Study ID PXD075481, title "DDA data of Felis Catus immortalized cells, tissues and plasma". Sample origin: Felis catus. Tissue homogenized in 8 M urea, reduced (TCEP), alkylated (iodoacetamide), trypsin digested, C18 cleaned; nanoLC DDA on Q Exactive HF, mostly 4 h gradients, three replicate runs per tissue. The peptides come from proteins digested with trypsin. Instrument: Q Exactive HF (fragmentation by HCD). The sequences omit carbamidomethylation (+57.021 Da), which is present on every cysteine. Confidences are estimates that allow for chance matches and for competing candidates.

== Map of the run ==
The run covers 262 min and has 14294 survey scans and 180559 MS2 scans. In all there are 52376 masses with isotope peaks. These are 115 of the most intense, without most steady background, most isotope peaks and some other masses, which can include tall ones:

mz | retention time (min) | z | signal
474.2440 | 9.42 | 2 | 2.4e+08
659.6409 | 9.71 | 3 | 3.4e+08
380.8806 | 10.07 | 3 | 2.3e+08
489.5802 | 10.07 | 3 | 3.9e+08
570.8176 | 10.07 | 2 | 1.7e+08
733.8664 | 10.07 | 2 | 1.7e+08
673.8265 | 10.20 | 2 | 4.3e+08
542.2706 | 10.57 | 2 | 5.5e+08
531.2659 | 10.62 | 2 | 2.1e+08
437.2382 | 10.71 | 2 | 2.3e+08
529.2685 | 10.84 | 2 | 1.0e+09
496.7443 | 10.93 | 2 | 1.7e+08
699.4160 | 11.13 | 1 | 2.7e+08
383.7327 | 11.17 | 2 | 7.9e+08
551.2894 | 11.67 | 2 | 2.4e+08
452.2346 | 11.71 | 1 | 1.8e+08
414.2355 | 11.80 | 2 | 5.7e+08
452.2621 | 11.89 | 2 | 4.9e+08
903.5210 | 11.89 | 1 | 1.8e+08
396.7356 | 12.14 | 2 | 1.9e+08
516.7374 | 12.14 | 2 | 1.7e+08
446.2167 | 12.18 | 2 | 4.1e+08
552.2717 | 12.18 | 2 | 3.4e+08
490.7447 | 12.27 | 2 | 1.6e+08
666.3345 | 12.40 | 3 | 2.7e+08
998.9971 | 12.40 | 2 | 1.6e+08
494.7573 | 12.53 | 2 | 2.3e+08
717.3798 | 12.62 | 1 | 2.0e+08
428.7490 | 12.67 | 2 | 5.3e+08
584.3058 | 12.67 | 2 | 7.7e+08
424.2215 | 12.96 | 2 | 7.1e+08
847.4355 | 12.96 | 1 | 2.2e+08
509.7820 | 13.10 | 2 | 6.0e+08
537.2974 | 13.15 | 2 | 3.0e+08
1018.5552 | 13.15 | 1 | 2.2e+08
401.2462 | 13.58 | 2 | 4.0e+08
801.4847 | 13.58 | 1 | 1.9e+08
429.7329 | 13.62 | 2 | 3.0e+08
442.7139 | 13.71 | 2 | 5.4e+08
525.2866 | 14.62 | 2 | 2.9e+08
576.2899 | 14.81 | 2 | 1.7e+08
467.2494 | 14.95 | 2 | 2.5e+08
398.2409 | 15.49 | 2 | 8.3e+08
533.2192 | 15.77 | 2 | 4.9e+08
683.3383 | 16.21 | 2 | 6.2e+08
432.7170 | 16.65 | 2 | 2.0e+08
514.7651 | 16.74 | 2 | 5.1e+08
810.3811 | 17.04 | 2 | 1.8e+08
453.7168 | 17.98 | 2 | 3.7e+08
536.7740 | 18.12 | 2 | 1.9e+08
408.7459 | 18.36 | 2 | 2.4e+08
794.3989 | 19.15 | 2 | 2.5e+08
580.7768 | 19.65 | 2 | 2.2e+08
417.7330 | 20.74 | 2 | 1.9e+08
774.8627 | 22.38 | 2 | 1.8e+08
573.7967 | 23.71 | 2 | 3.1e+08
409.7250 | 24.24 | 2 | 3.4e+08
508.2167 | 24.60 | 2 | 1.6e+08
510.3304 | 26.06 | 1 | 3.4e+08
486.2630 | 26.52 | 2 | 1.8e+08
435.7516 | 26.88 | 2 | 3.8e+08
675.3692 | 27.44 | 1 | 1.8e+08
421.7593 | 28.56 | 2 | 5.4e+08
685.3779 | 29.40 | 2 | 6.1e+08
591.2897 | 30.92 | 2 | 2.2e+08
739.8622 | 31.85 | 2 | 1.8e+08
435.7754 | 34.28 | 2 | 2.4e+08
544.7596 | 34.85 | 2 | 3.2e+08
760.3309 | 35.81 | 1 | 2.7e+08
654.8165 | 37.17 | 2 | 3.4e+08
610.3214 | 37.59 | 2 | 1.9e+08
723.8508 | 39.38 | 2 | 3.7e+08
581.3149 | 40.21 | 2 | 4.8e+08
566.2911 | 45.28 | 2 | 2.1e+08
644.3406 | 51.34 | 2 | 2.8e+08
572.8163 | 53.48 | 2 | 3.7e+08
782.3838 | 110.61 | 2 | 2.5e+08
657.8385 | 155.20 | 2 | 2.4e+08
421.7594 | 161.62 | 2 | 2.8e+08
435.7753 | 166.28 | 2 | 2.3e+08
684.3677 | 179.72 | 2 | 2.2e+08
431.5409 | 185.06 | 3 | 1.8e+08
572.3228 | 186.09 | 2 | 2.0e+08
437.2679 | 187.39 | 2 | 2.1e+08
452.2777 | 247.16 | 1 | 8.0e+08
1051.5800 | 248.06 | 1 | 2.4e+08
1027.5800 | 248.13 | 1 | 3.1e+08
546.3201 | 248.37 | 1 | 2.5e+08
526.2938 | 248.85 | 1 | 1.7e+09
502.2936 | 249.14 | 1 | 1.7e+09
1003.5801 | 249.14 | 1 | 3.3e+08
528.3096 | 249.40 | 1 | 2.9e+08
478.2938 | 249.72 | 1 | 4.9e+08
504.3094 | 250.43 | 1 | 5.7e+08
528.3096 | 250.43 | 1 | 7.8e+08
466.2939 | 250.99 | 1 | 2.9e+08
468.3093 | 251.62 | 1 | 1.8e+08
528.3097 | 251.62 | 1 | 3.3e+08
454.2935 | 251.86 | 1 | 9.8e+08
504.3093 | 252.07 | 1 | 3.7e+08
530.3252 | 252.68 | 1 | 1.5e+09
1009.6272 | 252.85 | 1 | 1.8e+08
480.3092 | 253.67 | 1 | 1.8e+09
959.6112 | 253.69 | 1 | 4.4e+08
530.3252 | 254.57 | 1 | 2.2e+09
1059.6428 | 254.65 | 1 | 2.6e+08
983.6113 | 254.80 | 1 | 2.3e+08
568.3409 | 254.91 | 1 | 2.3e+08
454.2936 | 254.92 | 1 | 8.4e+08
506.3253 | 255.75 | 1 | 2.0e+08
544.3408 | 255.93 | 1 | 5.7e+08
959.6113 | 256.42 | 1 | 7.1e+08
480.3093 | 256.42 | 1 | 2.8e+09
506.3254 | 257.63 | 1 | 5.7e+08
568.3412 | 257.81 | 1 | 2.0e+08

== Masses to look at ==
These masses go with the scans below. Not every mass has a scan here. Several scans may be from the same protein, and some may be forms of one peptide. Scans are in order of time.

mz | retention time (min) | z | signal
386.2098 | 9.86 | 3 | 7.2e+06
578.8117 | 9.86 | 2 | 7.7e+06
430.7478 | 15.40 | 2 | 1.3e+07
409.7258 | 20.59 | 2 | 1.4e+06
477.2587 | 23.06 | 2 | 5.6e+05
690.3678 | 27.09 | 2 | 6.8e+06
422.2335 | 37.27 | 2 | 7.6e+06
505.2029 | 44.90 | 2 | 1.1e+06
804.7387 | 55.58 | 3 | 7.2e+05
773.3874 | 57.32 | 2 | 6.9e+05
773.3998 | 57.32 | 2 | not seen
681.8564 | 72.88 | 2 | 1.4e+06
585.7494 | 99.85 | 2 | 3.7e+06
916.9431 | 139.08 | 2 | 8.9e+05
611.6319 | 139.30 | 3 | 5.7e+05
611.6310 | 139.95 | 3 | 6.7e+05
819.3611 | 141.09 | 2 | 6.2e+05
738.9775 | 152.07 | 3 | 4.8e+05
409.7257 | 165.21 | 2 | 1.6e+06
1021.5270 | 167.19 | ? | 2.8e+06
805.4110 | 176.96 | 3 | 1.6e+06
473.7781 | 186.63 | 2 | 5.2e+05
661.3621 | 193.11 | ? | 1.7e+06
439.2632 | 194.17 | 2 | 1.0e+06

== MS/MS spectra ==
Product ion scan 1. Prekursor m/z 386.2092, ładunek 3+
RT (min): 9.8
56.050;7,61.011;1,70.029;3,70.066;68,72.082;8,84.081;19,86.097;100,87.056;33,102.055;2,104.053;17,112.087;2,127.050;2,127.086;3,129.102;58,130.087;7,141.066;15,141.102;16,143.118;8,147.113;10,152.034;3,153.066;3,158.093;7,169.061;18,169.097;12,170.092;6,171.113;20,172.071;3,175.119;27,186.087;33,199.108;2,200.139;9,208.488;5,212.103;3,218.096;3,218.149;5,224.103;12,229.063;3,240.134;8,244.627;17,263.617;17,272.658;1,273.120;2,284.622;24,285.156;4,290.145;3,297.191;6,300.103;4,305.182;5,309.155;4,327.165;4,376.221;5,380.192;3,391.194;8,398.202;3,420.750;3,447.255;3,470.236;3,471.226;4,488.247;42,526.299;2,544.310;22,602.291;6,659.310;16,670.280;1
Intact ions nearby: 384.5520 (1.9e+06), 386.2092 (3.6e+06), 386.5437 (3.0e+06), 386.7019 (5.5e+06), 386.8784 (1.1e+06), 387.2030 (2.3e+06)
Fragment ions: 70.066 [immonium P]; 84.081 [immonium K-NH3]; 87.056 [immonium N]; 104.053 [immonium M]; 129.102 [y1-H2O]; 130.087 [y1-NH3]; 147.113 [y1]; 158.093 [a2]; 169.061 [b2-NH3]; 186.087 [b2]; 200.139 [y2-H2O]; 218.149 [y2]; 240.134 [int PAA]; 272.658 [y6++]; 297.191 [int PAK]; 300.103 [b3-NH3]; 305.182 [y3]; 327.165 [int PAAS]; 376.221 [y4]; 398.202 [int PAASA]; 420.750 [y9++]; 447.255 [y5]; 470.236 [b10++]; 526.299 [y6-H2O]; 544.310 [y6]
Proposed peptide: ANMPAKPAASAK [very strong]
Protein: TOG domain-containing protein (CKAP5, A0ABI7XVF3)
Probable co-eluting peptide: LGNPTDR, 2+, precursor 386.70. Ions: 171.113 [b2]; 175.119 [y1]; 285.156 [b3]; 290.145 [y2]; 391.194 [y3]; 488.247 [y4]; 602.291 [y5]; 659.310 [y6]

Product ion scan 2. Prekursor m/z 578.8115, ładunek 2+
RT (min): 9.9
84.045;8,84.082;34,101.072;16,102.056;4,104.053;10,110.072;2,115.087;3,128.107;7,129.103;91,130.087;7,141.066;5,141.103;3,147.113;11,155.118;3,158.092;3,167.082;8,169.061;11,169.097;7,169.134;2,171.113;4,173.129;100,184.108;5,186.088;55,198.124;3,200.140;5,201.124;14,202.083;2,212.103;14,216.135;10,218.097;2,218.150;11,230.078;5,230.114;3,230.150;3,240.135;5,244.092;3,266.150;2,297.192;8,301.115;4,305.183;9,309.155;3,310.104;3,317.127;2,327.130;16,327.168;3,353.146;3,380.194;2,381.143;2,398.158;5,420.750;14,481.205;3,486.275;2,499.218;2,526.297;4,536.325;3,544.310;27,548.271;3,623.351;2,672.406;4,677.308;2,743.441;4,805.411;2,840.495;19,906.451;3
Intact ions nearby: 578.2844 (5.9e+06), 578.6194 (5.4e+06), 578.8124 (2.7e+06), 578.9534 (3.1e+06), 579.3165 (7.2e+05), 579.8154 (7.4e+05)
The same neutral mass as scan 1, in a different charge state and at about the same time. The peaks in common include that scan's b2, y1, y2, y3, y6 and y9++.
Fragment ions: 84.082 [immonium K-NH3]; 104.053 [immonium M]; 129.103 [y1-H2O]; 130.087 [y1-NH3]; 147.113 [y1]; 158.092 [a2]; 169.061 [b2-NH3]; 186.088 [b2]; 200.140 [y2-H2O]; 201.124 [y2-NH3]; 212.103 [int AAS-H2O]; 218.150 [y2]; 230.114 [int AAS]; 240.135 [int PAA]; 297.192 [int PAK]; 305.183 [y3]; 317.127 [b3]; 327.168 [int PAAS]; 420.750 [y9++]; 486.275 [y10++]; 526.297 [y6-H2O]; 544.310 [y6]; 672.406 [y7]; 743.441 [y8]; 840.495 [y9]
Proposed peptide: ANMPAKPAASAK [very strong]
Protein: TOG domain-containing protein (CKAP5, A0ABI7XVF3)

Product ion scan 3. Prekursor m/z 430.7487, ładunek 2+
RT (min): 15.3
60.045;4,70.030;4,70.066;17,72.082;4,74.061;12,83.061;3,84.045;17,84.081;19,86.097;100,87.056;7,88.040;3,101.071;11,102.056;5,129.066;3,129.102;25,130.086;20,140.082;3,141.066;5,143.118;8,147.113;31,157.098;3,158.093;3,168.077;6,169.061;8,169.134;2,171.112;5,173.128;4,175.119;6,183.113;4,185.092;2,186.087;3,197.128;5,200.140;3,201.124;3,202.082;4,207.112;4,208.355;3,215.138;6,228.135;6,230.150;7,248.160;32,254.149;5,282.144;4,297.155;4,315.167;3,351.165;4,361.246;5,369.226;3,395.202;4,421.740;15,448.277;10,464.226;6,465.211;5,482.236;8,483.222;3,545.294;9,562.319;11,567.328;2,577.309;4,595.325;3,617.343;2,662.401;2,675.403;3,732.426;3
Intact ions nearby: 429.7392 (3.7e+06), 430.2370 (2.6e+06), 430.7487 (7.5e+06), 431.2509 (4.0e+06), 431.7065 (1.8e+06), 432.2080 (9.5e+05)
Fragment ions: 60.045 [immonium S]; 74.061 [immonium T]; 84.045 [immonium Q-NH3]; 84.081 [immonium K-NH3]; 86.097 [immonium L/I]; 87.056 [immonium N]; 101.071 [a1]; 129.102 [y1-H2O]; 130.086 [y1-NH3]; 143.118 [int GL-CO]; 147.113 [y1]; 158.093 [a2]; 168.077 [b2-H2O]; 169.061 [b2-NH3]; 171.112 [int GL]; 173.128 [int SL-CO]; 183.113 [int SL-H2O]; 186.087 [b2]; 197.128 [int LT-H2O]; 200.140 [int LN-CO]; 201.124 [int SL]; 202.082 [int NS]; 215.138 [int LT]; 228.135 [int LN]; 230.150 [y2-H2O]; 248.160 [y2]; 282.144 [b3-NH3]; 297.155 [int LNS-H2O]; 315.167 [int LNS]; 361.246 [y3]; 395.202 [b4-H2O]; 421.740 [p-H2O++]; 448.277 [y4]; 482.236 [b5-H2O]; 483.222 [b5-NH3]; 545.294 [y5-NH3]; 562.319 [y5]; 595.325 [b6-H2O]; 675.403 [y6]; 732.426 [y7]
Proposed peptide: QGLNSLTK [very strong]
Protein: Glutathione S-transferase LANCL1 (LANCL1, A0ABI7Z5W9)

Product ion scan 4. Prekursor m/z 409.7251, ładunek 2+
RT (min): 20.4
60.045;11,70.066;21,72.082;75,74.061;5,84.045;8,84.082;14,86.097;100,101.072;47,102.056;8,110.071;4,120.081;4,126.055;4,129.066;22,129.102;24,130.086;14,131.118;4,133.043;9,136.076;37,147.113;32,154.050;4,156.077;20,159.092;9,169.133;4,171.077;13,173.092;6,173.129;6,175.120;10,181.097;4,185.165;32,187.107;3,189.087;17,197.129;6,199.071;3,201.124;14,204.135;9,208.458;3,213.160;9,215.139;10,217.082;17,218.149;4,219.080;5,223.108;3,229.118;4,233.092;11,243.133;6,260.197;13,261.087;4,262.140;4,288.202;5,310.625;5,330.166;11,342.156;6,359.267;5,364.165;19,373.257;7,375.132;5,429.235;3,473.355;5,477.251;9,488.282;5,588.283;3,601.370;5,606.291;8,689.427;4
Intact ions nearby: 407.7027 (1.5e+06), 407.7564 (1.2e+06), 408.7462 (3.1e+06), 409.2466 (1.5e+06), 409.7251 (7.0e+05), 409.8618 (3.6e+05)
Fragment ions: 72.082 [immonium V]; 84.045 [immonium E-H2O]; 84.082 [immonium K-NH3]; 86.097 [immonium L/I]; 102.056 [immonium E]; 129.102 [y1-H2O]; 130.086 [y1-NH3]; 133.043 [immonium C(cam)]; 147.113 [y1]; 185.165 [a2]; 187.107 [y2-NH3]; 204.135 [y2]; 213.160 [b2]; 364.165 [y3]; 477.251 [y4]; 588.283 [y5-H2O]; 606.291 [y5]
Proposed peptide: VLELCGK [very strong]
Protein: ES1 protein homolog, mitochondrial (A0ABI7YWJ1)

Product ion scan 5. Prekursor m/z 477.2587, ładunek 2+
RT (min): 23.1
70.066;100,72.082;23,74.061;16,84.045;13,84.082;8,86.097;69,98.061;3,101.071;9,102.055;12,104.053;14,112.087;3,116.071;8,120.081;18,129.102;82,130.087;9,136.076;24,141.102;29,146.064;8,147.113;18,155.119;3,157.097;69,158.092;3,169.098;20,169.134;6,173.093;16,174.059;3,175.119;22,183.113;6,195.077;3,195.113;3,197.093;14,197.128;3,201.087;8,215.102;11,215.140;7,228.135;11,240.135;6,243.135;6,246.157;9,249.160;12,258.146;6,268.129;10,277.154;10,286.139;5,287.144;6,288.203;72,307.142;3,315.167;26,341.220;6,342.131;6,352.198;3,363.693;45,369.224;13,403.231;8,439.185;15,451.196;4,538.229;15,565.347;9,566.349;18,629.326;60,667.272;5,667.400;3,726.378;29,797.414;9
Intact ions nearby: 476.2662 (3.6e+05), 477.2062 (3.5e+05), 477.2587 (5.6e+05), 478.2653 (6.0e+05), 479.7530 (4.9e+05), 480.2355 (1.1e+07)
Fragment ions: 70.066 [immonium P]; 72.082 [immonium V]; 84.045 [immonium E-H2O]; 86.097 [immonium L/I]; 102.055 [immonium E]; 112.087 [immonium R-NH3]; 129.102 [a2]; 141.102 [int AP-CO]; 157.097 [b2]; 158.092 [y1-NH3]; 169.098 [int AP]; 175.119 [y1]; 195.113 [int PP]; 228.135 [b3]; 288.203 [y2]; 315.167 [y5++]; 342.131 [int PED]; 363.693 [y6++]; 403.231 [y3]; 439.185 [int PPED]; 629.326 [y5]; 726.378 [y6]; 797.414 [y7]
Proposed peptide: GVAPPEDLR [very strong]
Protein: Pleckstrin homology domain containing A6 (PLEKHA6, A0ABI7Z532)

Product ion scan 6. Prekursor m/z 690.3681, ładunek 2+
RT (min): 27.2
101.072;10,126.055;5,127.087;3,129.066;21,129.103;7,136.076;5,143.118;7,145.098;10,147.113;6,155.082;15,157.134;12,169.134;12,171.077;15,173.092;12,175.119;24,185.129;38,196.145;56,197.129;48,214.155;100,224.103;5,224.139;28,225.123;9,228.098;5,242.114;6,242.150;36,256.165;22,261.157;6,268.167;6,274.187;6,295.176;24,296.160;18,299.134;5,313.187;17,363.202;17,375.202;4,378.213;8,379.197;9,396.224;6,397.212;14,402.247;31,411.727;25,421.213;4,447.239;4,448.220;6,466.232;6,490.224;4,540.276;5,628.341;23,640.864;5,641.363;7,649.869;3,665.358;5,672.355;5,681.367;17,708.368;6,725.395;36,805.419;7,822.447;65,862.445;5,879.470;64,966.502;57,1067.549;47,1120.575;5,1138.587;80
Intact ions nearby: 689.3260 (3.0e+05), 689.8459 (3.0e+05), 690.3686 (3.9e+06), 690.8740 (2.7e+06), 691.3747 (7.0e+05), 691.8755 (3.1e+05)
Fragment ions: 101.072 [a1]; 127.087 [int GP-CO]; 145.098 [int AT-CO]; 155.082 [int GP]; 157.134 [int IA-CO]; 173.092 [int AT]; 175.119 [y1]; 185.129 [int IA]; 214.155 [a2]; 224.103 [int SGP-H2O]; 224.139 [b2-H2O]; 225.123 [b2-NH3]; 242.114 [int SGP]; 242.150 [b2]; 295.176 [b3-H2O]; 296.160 [b3-NH3]; 313.187 [b3]; 363.202 [y7++]; 396.224 [b4-H2O]; 397.212 [b4-NH3]; 402.247 [y4]; 411.727 [y8++]; 540.276 [b6-H2O]; 628.341 [y6]; 681.367 [p-H2O++]; 708.368 [y7-NH3]; 725.395 [y7]; 805.419 [y8-NH3]; 822.447 [y8]; 862.445 [y9-NH3]; 879.470 [y9]; 966.502 [y10]; 1067.549 [y11]; 1120.575 [y12-H2O]; 1138.587 [y12]
Proposed peptide: QIATSGPPPEGGLR [very strong]
Protein: Small VCP interacting protein (SVIP, A0ABI7YRD1)

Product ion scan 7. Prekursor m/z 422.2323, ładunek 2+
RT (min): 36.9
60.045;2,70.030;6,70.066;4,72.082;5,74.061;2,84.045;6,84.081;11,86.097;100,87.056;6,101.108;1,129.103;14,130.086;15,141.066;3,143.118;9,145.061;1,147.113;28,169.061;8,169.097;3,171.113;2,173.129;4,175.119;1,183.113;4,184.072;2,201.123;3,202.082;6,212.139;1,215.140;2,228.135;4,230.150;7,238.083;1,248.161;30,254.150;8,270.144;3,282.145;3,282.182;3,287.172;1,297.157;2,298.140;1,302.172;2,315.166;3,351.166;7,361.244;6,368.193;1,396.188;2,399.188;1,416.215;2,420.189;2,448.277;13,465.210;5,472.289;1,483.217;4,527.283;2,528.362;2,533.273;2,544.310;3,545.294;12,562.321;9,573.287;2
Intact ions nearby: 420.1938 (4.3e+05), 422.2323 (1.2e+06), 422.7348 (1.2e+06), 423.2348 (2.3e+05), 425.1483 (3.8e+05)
Compared with scan 3, the neutral mass is about 17.03 Da lighter. Recurring here: scan 3's y1, y2, y3, y4 and y5. Shifted by that mass: scan 3's b2 to 169.061.
Fragment ions: 60.045 [immonium S]; 74.061 [immonium T]; 84.045 [a1]; 84.081 [immonium K-NH3]; 86.097 [immonium L/I]; 87.056 [immonium N]; 101.108 [immonium K]; 129.103 [y1-H2O]; 130.086 [y1-NH3]; 141.066 [a2]; 143.118 [int GL-CO]; 147.113 [y1]; 169.061 [b2]; 171.113 [int GL]; 173.129 [int SL-CO]; 183.113 [int SL-H2O]; 184.072 [int NS-H2O]; 201.123 [int SL]; 202.082 [int NS]; 215.140 [int LT]; 228.135 [int LN]; 230.150 [y2-H2O]; 248.161 [y2]; 254.150 [a3]; 282.145 [b3]; 297.157 [int LNS-H2O]; 302.172 [int SLT]; 315.166 [int LNS]; 361.244 [y3]; 368.193 [a4]; 396.188 [b4]; 416.215 [int NSLT]; 448.277 [y4]; 465.210 [b5-H2O]; 483.217 [b5]; 544.310 [y5-H2O]; 545.294 [y5-NH3]; 562.321 [y5]
Proposed peptide: [Gln->pyro-Glu]-QGLNSLTK [very strong]
Protein: Glutathione S-transferase LANCL1 (LANCL1, A0ABI7Z5W9)

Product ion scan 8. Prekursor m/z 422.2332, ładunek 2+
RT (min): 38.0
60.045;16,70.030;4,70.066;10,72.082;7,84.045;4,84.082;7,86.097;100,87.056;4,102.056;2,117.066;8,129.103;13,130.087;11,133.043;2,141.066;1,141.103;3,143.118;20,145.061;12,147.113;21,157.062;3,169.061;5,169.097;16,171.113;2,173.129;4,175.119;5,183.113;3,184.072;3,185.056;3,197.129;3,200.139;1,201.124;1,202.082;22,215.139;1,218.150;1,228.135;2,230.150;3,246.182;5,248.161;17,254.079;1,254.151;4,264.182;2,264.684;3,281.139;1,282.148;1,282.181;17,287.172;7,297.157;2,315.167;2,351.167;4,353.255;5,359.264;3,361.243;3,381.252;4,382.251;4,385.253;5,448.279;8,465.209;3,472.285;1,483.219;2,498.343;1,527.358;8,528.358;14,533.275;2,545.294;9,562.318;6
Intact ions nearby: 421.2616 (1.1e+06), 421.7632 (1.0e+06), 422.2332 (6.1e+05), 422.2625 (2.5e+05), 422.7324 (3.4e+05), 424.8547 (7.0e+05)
The same precursor as scan 7. Shared peaks include scan 7's b2, b3, b5, y1, y2, y3, y4 and y5.
Fragment ions: 60.045 [immonium S]; 84.045 [a1]; 84.082 [immonium K-NH3]; 86.097 [immonium L/I]; 87.056 [immonium N]; 129.103 [y1-H2O]; 130.087 [y1-NH3]; 141.066 [a2]; 143.118 [int GL-CO]; 147.113 [y1]; 169.061 [b2]; 171.113 [int GL]; 173.129 [int SL-CO]; 183.113 [int SL-H2O]; 184.072 [int NS-H2O]; 197.129 [int LT-H2O]; 200.139 [int LN-CO]; 201.124 [int SL]; 202.082 [int NS]; 215.139 [int LT]; 228.135 [int LN]; 230.150 [y2-H2O]; 248.161 [y2]; 254.151 [a3]; 282.148 [b3]; 297.157 [int LNS-H2O]; 315.167 [int LNS]; 361.243 [y3]; 448.279 [y4]; 465.209 [b5-H2O]; 483.219 [b5]; 545.294 [y5-NH3]; 562.318 [y5]
Proposed peptide: [Gln->pyro-Glu]-QGLNSLTK [very strong]
Protein: Glutathione S-transferase LANCL1 (LANCL1, A0ABI7Z5W9)

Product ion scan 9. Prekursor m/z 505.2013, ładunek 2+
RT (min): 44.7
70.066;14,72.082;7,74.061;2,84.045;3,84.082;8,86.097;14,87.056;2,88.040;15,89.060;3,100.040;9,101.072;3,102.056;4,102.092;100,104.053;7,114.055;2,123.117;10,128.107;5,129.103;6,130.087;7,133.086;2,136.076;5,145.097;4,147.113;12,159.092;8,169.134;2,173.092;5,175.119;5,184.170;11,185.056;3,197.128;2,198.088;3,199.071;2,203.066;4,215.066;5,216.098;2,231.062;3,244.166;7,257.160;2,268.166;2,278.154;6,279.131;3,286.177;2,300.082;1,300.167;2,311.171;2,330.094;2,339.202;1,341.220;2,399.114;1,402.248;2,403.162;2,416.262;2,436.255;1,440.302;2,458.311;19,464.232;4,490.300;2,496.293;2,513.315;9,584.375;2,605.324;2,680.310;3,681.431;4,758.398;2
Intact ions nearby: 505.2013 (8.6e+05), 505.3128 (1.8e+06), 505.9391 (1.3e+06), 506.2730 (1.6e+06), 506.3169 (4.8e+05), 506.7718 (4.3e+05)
Fragment ions: 84.045 [immonium E-H2O]; 84.082 [immonium K-NH3]; 88.040 [immonium D]; 100.040 [b1]; 102.056 [immonium E]; 104.053 [immonium M]; 129.103 [y1-H2O]; 130.087 [y1-NH3]; 147.113 [y1]; 159.092 [immonium W]; 215.066 [b2]; 278.154 [y2]; 330.094 [b3]; 399.114 [b4-H2O]; 464.232 [y3]; 680.310 [y5]
Proposed peptide: [Acetyl]-GDDSEWMK [very strong]
Protein: TOG domain-containing protein (CKAP5, A0ABI7XVF3)

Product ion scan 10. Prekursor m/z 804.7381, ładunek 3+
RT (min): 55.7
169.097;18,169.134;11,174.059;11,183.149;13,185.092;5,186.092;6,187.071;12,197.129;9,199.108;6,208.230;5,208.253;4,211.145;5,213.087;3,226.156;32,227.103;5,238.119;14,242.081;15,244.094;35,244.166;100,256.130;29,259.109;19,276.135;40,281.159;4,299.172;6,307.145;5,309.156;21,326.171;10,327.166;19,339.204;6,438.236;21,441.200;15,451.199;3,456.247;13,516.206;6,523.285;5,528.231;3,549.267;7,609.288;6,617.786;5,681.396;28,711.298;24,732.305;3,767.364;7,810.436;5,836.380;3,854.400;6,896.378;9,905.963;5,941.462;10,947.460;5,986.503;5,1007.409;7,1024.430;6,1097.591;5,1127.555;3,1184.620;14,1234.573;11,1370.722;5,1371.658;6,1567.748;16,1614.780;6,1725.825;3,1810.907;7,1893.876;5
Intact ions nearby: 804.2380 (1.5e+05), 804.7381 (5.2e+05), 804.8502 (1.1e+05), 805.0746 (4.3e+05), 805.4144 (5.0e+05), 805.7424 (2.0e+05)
Fragment ions: 226.156 [y2-H2O]; 238.119 [int PAS-H2O]; 244.166 [y2]; 256.130 [int PAS]; 259.109 [b2-NH3]; 276.135 [b2]; 326.171 [int PVE]; 327.166 [int PASA]; 438.236 [y4-H2O]; 441.200 [int PVED]; 456.247 [y4]; 523.285 [int PASAPV]; 528.231 [int PVEDS]; 681.396 [y6]; 810.436 [y7]; 905.963 [y17++]; 1097.591 [y10]; 1184.620 [y11]; 1370.722 [y13]; 1614.780 [y15]; 1810.907 [y17]
Proposed peptide: FQPASAPVEDSVSSTVEPKPDPK [very strong]
Protein: TOG domain-containing protein (CKAP5, A0ABI7XVF3)
Probable co-eluting peptide: DAGMPIQGQPCFCK, 2+, precursor 804.85. Ions: 187.071 [b2]; 244.094 [b3]; 307.145 [y2]; 711.298 [y5]; 896.378 [y7]; 1024.430 [y8]; 1234.573 [y10]

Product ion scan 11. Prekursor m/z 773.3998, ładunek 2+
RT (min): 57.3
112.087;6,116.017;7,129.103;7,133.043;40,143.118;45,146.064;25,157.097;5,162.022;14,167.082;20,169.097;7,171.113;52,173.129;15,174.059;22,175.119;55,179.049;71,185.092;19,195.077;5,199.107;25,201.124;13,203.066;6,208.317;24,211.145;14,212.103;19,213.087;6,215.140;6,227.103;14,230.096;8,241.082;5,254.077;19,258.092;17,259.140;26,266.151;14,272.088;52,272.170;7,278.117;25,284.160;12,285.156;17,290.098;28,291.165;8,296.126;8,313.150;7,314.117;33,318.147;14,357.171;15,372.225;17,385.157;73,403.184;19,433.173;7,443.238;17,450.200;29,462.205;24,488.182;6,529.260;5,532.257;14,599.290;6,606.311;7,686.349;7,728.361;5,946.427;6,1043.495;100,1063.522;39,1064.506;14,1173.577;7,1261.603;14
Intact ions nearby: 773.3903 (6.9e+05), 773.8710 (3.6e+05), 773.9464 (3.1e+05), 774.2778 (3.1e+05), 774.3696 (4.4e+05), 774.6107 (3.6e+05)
Fragment ions: 129.103 [y1-H2O]; 143.118 [a2]; 171.113 [b2]; 285.156 [b3]; 291.165 [y3]; 532.257 [y10++]; 606.311 [y6]; 1261.603 [y12]
Proposed peptide: AVNPTPSSWSLDSGK [weak]
Protein: Dedicator of cytokinesis 4 (DOCK4, A0ABI7WHF7), if the peptide is right

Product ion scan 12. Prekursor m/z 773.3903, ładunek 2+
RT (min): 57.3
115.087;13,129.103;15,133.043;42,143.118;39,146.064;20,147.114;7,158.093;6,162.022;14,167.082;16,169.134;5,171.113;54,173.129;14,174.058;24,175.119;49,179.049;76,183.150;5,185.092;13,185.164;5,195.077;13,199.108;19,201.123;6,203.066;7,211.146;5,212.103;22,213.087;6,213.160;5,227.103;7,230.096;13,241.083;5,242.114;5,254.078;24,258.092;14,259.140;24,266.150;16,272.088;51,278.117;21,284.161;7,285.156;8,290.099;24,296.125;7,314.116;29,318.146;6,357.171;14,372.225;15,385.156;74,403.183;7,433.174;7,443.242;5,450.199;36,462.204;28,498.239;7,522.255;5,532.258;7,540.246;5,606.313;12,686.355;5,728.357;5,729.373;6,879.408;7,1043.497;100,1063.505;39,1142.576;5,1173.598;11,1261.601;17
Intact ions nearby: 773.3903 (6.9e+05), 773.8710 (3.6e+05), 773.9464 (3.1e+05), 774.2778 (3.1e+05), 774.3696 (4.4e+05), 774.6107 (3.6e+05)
Fragment ions: 129.103 [y1-H2O]; 143.118 [a2]; 147.114 [y1]; 171.113 [b2]; 285.156 [b3]; 532.258 [y10++]; 606.313 [y6]; 879.408 [y8]; 1063.505 [y10]; 1261.601 [y12]
Proposed peptide: AVNPTPSSWSLDSGK [weak]
Protein: Dedicator of cytokinesis 4 (DOCK4, A0ABI7WHF7), if the peptide is right

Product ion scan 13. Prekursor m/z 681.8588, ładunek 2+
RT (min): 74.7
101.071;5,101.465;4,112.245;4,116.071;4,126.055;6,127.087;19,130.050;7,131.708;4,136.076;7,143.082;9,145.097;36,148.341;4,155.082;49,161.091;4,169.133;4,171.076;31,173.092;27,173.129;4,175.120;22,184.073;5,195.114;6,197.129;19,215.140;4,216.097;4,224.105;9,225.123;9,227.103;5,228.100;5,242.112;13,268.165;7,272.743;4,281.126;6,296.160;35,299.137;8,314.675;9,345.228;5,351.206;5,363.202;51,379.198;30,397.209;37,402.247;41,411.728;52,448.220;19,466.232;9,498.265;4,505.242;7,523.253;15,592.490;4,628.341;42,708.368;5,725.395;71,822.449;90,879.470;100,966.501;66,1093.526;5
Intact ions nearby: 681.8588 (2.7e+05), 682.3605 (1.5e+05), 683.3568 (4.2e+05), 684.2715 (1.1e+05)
Against scan 6, this peptide measures about 17.02 Da lighter. The peaks in common include scan 6's y4, y6, y7, y7++, y8, y8++, y9 and y10. Moved by the same mass: scan 6's b3 to 296.160.
Fragment ions: 101.071 [immonium Q]; 127.087 [int GP-CO]; 145.097 [int AT-CO]; 155.082 [int GP]; 173.092 [int AT]; 175.120 [y1]; 195.114 [int PP]; 197.129 [a2]; 224.105 [int SGP-H2O]; 225.123 [b2]; 227.103 [int PE]; 242.112 [int SGP]; 268.165 [a3]; 296.160 [b3]; 345.228 [y3]; 363.202 [y7++]; 379.198 [b4-H2O]; 397.209 [b4]; 402.247 [y4]; 411.728 [y8++]; 466.232 [b5-H2O]; 523.253 [b6-H2O]; 628.341 [y6]; 708.368 [y7-NH3]; 725.395 [y7]; 822.449 [y8]; 879.470 [y9]; 966.501 [y10]
Proposed peptide: [Gln->pyro-Glu]-QIATSGPPPEGGLR [very strong]
Protein: Small VCP interacting protein (SVIP, A0ABI7YRD1)

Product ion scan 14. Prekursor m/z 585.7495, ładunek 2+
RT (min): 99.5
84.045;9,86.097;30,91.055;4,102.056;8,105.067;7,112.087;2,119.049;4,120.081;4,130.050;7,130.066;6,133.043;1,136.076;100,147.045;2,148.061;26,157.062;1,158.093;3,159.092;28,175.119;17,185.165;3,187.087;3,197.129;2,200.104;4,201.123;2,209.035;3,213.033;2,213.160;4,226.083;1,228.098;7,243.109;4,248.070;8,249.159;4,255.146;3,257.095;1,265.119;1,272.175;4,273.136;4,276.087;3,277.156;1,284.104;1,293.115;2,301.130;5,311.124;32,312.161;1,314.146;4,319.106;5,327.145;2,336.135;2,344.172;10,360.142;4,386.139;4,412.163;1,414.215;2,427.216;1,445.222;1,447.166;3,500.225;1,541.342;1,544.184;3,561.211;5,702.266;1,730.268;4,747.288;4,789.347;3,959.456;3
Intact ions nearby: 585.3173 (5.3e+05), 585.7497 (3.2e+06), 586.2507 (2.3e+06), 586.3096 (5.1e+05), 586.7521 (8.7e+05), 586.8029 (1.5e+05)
Fragment ions: no ion series assigned
Proposed peptide: unidentified

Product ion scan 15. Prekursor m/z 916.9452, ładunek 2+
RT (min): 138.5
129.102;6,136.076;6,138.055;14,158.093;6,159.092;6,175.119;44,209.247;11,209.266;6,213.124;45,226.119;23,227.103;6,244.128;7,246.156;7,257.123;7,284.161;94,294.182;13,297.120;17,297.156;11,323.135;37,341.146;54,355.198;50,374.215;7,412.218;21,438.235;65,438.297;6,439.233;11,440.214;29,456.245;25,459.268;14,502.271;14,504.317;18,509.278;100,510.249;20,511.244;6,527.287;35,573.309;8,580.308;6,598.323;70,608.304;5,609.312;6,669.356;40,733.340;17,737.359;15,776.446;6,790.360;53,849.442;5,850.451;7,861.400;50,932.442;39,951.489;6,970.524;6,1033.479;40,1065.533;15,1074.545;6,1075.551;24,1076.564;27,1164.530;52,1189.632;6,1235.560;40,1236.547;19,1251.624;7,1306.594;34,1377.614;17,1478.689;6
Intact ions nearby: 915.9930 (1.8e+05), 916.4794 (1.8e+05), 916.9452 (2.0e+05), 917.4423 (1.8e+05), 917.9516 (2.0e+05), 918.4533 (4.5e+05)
Fragment ions: 158.093 [y1-NH3]; 175.119 [y1]; 213.124 [b2]; 226.119 [int AAT-H2O]; 244.128 [int AAT]; 246.156 [y2]; 257.123 [int AGAG]; 284.161 [b3]; 355.198 [b4]; 374.215 [y4]; 438.235 [b5-H2O]; 456.245 [b5]; 502.271 [y6]; 509.278 [b6-H2O]; 527.287 [b6]; 573.309 [y7]; 580.308 [b7-H2O]; 598.323 [b7]; 669.356 [b8]; 733.340 [y8]; 790.360 [y9]; 861.400 [y10]; 932.442 [y11]; 1033.479 [y12]; 1164.530 [y13]; 1235.560 [y14]; 1306.594 [y15]; 1478.689 [y17]
Proposed peptide: [Acetyl]-AVAATAAAMTAAGCAGAGAAR [very strong]
Protein: ADP-ribosylhydrolase ARH3 (ADPRS, A0ABI7ZRU0)

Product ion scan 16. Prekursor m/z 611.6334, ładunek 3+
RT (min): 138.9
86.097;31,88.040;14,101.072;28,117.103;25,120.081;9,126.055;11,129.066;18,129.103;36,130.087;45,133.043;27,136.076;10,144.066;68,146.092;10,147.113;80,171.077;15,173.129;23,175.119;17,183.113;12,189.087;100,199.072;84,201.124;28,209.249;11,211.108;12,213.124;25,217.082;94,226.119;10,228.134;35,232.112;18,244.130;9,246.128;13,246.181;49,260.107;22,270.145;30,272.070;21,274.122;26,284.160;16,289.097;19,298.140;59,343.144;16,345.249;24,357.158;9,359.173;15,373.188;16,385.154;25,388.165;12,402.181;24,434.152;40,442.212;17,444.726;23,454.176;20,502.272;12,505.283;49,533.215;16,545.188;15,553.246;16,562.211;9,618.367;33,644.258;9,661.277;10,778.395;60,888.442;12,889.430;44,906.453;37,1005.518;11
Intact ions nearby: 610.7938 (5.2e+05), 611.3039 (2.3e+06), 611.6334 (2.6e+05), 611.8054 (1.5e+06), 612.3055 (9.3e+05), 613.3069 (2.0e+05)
Same neutral mass as scan 15, in a different charge state and at about the same time. Recurring here: that scan's b2, b3, y1 and y6.
Fragment ions: 133.043 [immonium C(cam)]; 175.119 [y1]; 213.124 [b2]; 284.160 [b3]; 502.272 [y6]
Proposed peptide: [Acetyl]-AVAATAAAMTAAGCAGAGAAR [weak]
Protein: ADP-ribosylhydrolase ARH3 (ADPRS, A0ABI7ZRU0), if the peptide is right
Probable co-eluting peptide: DTVQCLCVVK, 2+, precursor 611.30. Ions: 147.113 [y1]; 217.082 [b2]; 246.181 [y2]; 345.249 [y3]; 505.283 [y4]; 618.367 [y5]; 778.395 [y6]; 906.453 [y7]; 1005.518 [y8]

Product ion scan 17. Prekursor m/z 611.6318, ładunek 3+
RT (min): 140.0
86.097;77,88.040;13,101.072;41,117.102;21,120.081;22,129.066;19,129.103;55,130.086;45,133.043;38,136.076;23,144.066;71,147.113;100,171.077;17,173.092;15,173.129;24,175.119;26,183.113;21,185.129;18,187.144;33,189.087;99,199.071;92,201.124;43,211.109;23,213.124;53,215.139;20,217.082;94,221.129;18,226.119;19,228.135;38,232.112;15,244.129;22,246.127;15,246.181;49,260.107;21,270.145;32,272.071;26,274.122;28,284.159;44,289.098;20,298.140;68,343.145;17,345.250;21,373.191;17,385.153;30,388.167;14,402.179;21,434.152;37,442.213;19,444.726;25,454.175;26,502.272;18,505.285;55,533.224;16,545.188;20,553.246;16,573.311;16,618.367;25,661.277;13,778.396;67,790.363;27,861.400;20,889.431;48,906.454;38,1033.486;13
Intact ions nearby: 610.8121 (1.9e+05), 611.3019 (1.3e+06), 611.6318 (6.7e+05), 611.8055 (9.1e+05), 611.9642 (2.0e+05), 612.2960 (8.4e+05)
Same neutral mass as scan 15, in a different charge state. Recurring here: that scan's b2, b3, y1, y6, y7, y9, y10 and y12.
Fragment ions: 133.043 [immonium C(cam)]; 175.119 [y1]; 185.129 [a2]; 213.124 [b2]; 284.159 [b3]; 502.272 [y6]; 573.311 [y7]; 790.363 [y9]; 861.400 [y10]; 1033.486 [y12]
Proposed peptide: [Acetyl]-AVAATAAAMTAAGCAGAGAAR [strong]
Protein: ADP-ribosylhydrolase ARH3 (ADPRS, A0ABI7ZRU0)
Probable co-eluting peptide: DTVQCLCVVK, 2+, precursor 611.31. Ions: 147.113 [y1]; 217.082 [b2]; 246.181 [y2]; 345.250 [y3]; 505.285 [y4]; 618.367 [y5]; 778.396 [y6]; 906.454 [y7]

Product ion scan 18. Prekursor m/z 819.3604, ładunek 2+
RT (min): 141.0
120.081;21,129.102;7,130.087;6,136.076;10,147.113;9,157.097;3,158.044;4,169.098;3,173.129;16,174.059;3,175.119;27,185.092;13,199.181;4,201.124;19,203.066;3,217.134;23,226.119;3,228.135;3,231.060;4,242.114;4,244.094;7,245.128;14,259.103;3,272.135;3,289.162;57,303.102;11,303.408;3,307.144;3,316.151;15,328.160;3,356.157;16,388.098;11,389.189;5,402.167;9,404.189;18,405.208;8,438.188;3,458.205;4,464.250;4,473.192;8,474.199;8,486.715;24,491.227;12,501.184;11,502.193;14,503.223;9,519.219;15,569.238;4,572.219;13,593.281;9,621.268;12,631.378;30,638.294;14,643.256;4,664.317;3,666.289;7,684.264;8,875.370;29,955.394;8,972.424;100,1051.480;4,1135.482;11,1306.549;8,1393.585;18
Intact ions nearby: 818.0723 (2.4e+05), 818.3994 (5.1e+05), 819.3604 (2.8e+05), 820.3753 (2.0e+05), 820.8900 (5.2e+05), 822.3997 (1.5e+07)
Fragment ions: 120.081 [immonium F]; 136.076 [immonium Y]; 157.097 [int PS-CO]; 175.119 [y1]; 185.092 [int PS]; 203.066 [int DD-CO]; 217.134 [a2]; 231.060 [int DD]; 242.114 [int PSG]; 245.128 [b2]; 259.103 [int SGN]; 272.135 [y2-NH3]; 289.162 [y2]; 356.157 [int PSGN]; 404.189 [y3]; 438.188 [y7++]; 486.715 [y8++]; 502.193 [y4-NH3]; 503.223 [b5]; 519.219 [y4]; 569.238 [int PPCVD]; 638.294 [a6]; 666.289 [b6]; 684.264 [int PPCVDD]; 875.370 [y7]; 955.394 [y8-NH3]; 972.424 [y8]; 1135.482 [y9]; 1306.549 [y11]; 1393.585 [y12]
Proposed peptide: FPSGNYPPCVDDNR [very strong]
Protein: Glutathione S-transferase LANCL1 (LANCL1, A0ABI7Z5W9)

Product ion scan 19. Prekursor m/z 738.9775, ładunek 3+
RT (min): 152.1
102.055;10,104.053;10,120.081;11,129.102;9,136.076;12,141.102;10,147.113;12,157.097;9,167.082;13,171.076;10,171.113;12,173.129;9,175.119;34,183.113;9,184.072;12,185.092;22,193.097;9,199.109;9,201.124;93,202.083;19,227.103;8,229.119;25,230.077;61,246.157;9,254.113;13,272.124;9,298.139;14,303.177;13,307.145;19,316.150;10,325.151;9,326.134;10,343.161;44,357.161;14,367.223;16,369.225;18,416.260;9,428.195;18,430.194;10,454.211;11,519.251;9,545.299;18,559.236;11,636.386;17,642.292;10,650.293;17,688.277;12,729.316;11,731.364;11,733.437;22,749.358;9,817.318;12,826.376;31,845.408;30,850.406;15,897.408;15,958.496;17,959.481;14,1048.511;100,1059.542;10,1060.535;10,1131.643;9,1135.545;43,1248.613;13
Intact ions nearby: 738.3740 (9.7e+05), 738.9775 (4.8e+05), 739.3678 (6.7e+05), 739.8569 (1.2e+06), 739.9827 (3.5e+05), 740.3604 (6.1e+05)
Fragment ions: 102.055 [immonium E]; 104.053 [immonium M]; 120.081 [immonium F]; 129.102 [y1-H2O]; 147.113 [y1]; 307.145 [y2]; 357.161 [b3]; 428.195 [b4]; 454.211 [y3]; 559.236 [b5]; 642.292 [y5]; 688.277 [b6]; 729.316 [y6]; 817.318 [b7]; 826.376 [y7]; 897.408 [y8]
Proposed peptide: CPVAMEEADDTVAPSSTFCK [very strong]
Protein: Beta-arrestin-1 (ARRB1, A0ABI8A6F0)
Probable co-eluting peptide: NDLSPTTVMSEGAR, 2+, precursor 739.35. Ions: 175.119 [y1]; 230.077 [b2]; 246.157 [y2]; 303.177 [y3]; 343.161 [b3]; 430.194 [b4]; 519.251 [y5]; 650.293 [y6]; 749.358 [y7]; 850.406 [y8]; 1048.511 [y10]; 1135.545 [y11]

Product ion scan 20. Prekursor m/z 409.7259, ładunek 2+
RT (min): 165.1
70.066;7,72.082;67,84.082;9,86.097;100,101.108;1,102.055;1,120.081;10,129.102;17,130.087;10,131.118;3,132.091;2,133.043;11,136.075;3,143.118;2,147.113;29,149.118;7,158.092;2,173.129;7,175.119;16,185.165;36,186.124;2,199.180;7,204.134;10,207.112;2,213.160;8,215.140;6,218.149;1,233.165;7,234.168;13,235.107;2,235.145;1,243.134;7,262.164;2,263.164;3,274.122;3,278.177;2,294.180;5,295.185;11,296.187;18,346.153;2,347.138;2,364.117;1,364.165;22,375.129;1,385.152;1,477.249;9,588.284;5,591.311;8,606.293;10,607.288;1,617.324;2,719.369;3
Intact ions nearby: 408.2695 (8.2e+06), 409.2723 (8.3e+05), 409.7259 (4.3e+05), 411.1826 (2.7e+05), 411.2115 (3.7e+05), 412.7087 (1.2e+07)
Same precursor as scan 4, but 145 min later. Recurring here: that scan's b2, y1, y2, y3, y4 and y5.
Fragment ions: 72.082 [immonium V]; 84.082 [immonium K-NH3]; 86.097 [immonium L/I]; 101.108 [immonium K]; 102.055 [immonium E]; 129.102 [y1-H2O]; 130.087 [y1-NH3]; 133.043 [immonium C(cam)]; 147.113 [y1]; 185.165 [a2]; 186.124 [y2-H2O]; 204.134 [y2]; 213.160 [b2]; 215.140 [int LE-CO]; 243.134 [int LE]; 274.122 [int LC]; 346.153 [y3-H2O]; 347.138 [y3-NH3]; 364.165 [y3]; 477.249 [y4]; 588.284 [y5-H2O]; 606.293 [y5]; 719.369 [y6]
Proposed peptide: VLELCGK [very strong]
Protein: ES1 protein homolog, mitochondrial (A0ABI7YWJ1)

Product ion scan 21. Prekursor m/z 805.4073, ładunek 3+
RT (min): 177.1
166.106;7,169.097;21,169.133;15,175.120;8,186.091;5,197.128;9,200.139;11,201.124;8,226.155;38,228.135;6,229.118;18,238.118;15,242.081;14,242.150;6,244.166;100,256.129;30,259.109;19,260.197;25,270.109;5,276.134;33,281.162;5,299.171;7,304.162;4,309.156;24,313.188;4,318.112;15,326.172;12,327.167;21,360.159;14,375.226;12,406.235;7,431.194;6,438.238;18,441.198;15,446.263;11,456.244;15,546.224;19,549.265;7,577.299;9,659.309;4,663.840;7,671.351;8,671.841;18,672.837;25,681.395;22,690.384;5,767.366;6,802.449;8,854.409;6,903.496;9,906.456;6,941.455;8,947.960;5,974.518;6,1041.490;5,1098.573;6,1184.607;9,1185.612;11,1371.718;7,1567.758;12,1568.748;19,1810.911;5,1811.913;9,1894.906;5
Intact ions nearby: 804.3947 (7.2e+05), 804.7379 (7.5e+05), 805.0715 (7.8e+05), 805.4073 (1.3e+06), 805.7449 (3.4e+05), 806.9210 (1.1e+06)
Fragment ions: 226.155 [y2-H2O]; 238.118 [int PAS-H2O]; 244.166 [y2]; 256.129 [int PAS]; 259.109 [b2-NH3]; 276.134 [b2]; 326.172 [int PVE]; 327.167 [int PASA]; 438.238 [y4-H2O]; 441.198 [int PVED]; 456.244 [y4]; 681.395 [y6]; 1184.607 [y11]; 1185.612 [y11 M+1]; 1810.911 [y17]; 1811.913 [y17 M+1]
Proposed peptide: FQPASAPVEDSVSSTVEPKPDPK picked at isotope +2 [strong]
Protein: TOG domain-containing protein (CKAP5, A0ABI7XVF3)

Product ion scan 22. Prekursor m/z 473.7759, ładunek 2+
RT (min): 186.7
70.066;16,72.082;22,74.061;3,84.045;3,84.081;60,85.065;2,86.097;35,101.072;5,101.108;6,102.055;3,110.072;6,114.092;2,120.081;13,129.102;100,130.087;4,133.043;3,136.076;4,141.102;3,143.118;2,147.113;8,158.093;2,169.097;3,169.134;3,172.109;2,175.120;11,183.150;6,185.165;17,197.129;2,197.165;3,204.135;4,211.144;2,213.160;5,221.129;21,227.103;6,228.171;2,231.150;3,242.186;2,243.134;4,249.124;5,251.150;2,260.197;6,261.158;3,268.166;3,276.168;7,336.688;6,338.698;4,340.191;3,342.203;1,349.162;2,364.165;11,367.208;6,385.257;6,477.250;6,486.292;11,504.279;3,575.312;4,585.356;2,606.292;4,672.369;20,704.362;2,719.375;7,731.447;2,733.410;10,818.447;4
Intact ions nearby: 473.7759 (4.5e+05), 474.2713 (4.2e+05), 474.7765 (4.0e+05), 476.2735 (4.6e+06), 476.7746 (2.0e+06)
Relative to scan 20, the neutral mass is about 128.10 Da heavier. Recurring here: that scan's y1, y2, y3, y4, y5 and y6.
Fragment ions: 72.082 [immonium V]; 84.045 [immonium E-H2O]; 84.081 [immonium K-NH3]; 86.097 [immonium L/I]; 101.108 [a1]; 102.055 [immonium E]; 129.102 [y1-H2O]; 130.087 [y1-NH3]; 133.043 [immonium C(cam)]; 147.113 [y1]; 204.135 [y2]; 211.144 [b2-NH3]; 228.171 [b2]; 342.203 [int VLE]; 364.165 [y3]; 477.250 [y4]; 606.292 [y5]; 719.375 [y6]; 818.447 [y7]
Proposed peptide: KVLELCGK [very strong]
Protein: ES1 protein homolog, mitochondrial (A0ABI7YWJ1)

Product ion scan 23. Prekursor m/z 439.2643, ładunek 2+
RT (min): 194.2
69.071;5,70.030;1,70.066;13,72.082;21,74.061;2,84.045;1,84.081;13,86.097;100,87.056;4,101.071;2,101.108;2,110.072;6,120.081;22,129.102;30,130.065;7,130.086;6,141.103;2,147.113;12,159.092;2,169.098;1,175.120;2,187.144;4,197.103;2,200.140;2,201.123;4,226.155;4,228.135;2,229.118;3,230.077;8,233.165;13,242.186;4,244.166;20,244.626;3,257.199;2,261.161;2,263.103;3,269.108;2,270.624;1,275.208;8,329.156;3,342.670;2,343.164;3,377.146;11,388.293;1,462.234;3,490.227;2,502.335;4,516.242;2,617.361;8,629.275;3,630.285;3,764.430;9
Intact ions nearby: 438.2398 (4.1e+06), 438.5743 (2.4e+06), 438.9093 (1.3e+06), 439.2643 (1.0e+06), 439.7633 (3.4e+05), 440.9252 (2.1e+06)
Fragment ions: 84.081 [immonium K-NH3]; 86.097 [immonium L/I]; 87.056 [immonium N]; 101.108 [immonium K]; 120.081 [immonium F]; 129.102 [y1-H2O]; 130.086 [y1-NH3]; 147.113 [y1]; 230.077 [int DN]; 233.165 [a2]; 242.186 [y2-H2O]; 261.161 [b2]; 263.103 [int FD]; 377.146 [int FDN]; 388.293 [y3]; 462.234 [a4]; 490.227 [b4]; 502.335 [y4]; 617.361 [y5]; 764.430 [y6]
Proposed peptide: LFDNKLK [strong]
Protein: Fibronectin type-III domain-containing protein (ATF7IP2, A0ABI7WMU9)

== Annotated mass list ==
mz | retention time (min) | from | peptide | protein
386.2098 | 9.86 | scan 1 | ANMPAKPAASAK | CKAP5
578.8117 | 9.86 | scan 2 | ANMPAKPAASAK | CKAP5
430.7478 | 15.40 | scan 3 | QGLNSLTK | LANCL1
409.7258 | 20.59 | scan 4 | VLELCGK | ES1 protein homolog, mitochondrial (A0ABI7YWJ1)
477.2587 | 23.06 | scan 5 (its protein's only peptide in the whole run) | GVAPPEDLR | PLEKHA6 (rests on one peptide)
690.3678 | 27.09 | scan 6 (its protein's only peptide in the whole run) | QIATSGPPPEGGLR | SVIP (rests on one peptide)
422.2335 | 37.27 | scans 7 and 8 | [Gln->pyro-Glu]-QGLNSLTK | LANCL1
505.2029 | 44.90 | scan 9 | [Acetyl]-GDDSEWMK | CKAP5
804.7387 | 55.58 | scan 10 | FQPASAPVEDSVSSTVEPKPDPK | CKAP5
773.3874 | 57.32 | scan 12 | AVNPTPSSWSLDSGK (uncertain) | DOCK4, if the peptide is right
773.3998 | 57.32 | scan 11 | AVNPTPSSWSLDSGK (uncertain) | DOCK4, if the peptide is right
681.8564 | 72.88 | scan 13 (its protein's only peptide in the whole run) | [Gln->pyro-Glu]-QIATSGPPPEGGLR | SVIP (rests on one peptide)
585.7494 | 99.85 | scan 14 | unlabelled | -
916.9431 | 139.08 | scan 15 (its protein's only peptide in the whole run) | [Acetyl]-AVAATAAAMTAAGCAGAGAAR | ADPRS (rests on one peptide)
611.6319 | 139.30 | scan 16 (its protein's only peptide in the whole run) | [Acetyl]-AVAATAAAMTAAGCAGAGAAR (uncertain) | ADPRS, if the peptide is right (rests on one peptide)
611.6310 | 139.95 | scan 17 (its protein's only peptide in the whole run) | [Acetyl]-AVAATAAAMTAAGCAGAGAAR | ADPRS (rests on one peptide)
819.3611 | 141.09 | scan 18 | FPSGNYPPCVDDNR | LANCL1
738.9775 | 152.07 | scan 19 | CPVAMEEADDTVAPSSTFCK | ARRB1
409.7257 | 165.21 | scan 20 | VLELCGK | ES1 protein homolog, mitochondrial (A0ABI7YWJ1)
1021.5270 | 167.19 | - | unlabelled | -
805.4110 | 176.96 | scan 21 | FQPASAPVEDSVSSTVEPKPDPK picked at isotope +2 | CKAP5
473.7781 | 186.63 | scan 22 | KVLELCGK | ES1 protein homolog, mitochondrial (A0ABI7YWJ1)
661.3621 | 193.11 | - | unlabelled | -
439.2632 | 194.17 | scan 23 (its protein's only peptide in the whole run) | LFDNKLK | ATF7IP2 (rests on one peptide)

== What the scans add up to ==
- Scans 1, 2, 9, 10 and 21: 3 peptides of TOG domain-containing protein (CKAP5, A0ABI7XVF3). These scans cover residues 2-9, 1078-1089 and 1103-1125 of its 2041 residues.
- Scans 3, 7, 8 and 18: 2 peptides of Glutathione S-transferase LANCL1 (LANCL1, A0ABI7Z5W9). These scans cover residues 103-110 and 265-278 of its 408 residues.
- Scans 4, 20 and 22: 2 peptides of ES1 protein homolog, mitochondrial (A0ABI7YWJ1). These scans cover residues 226-233 of its 233 residues.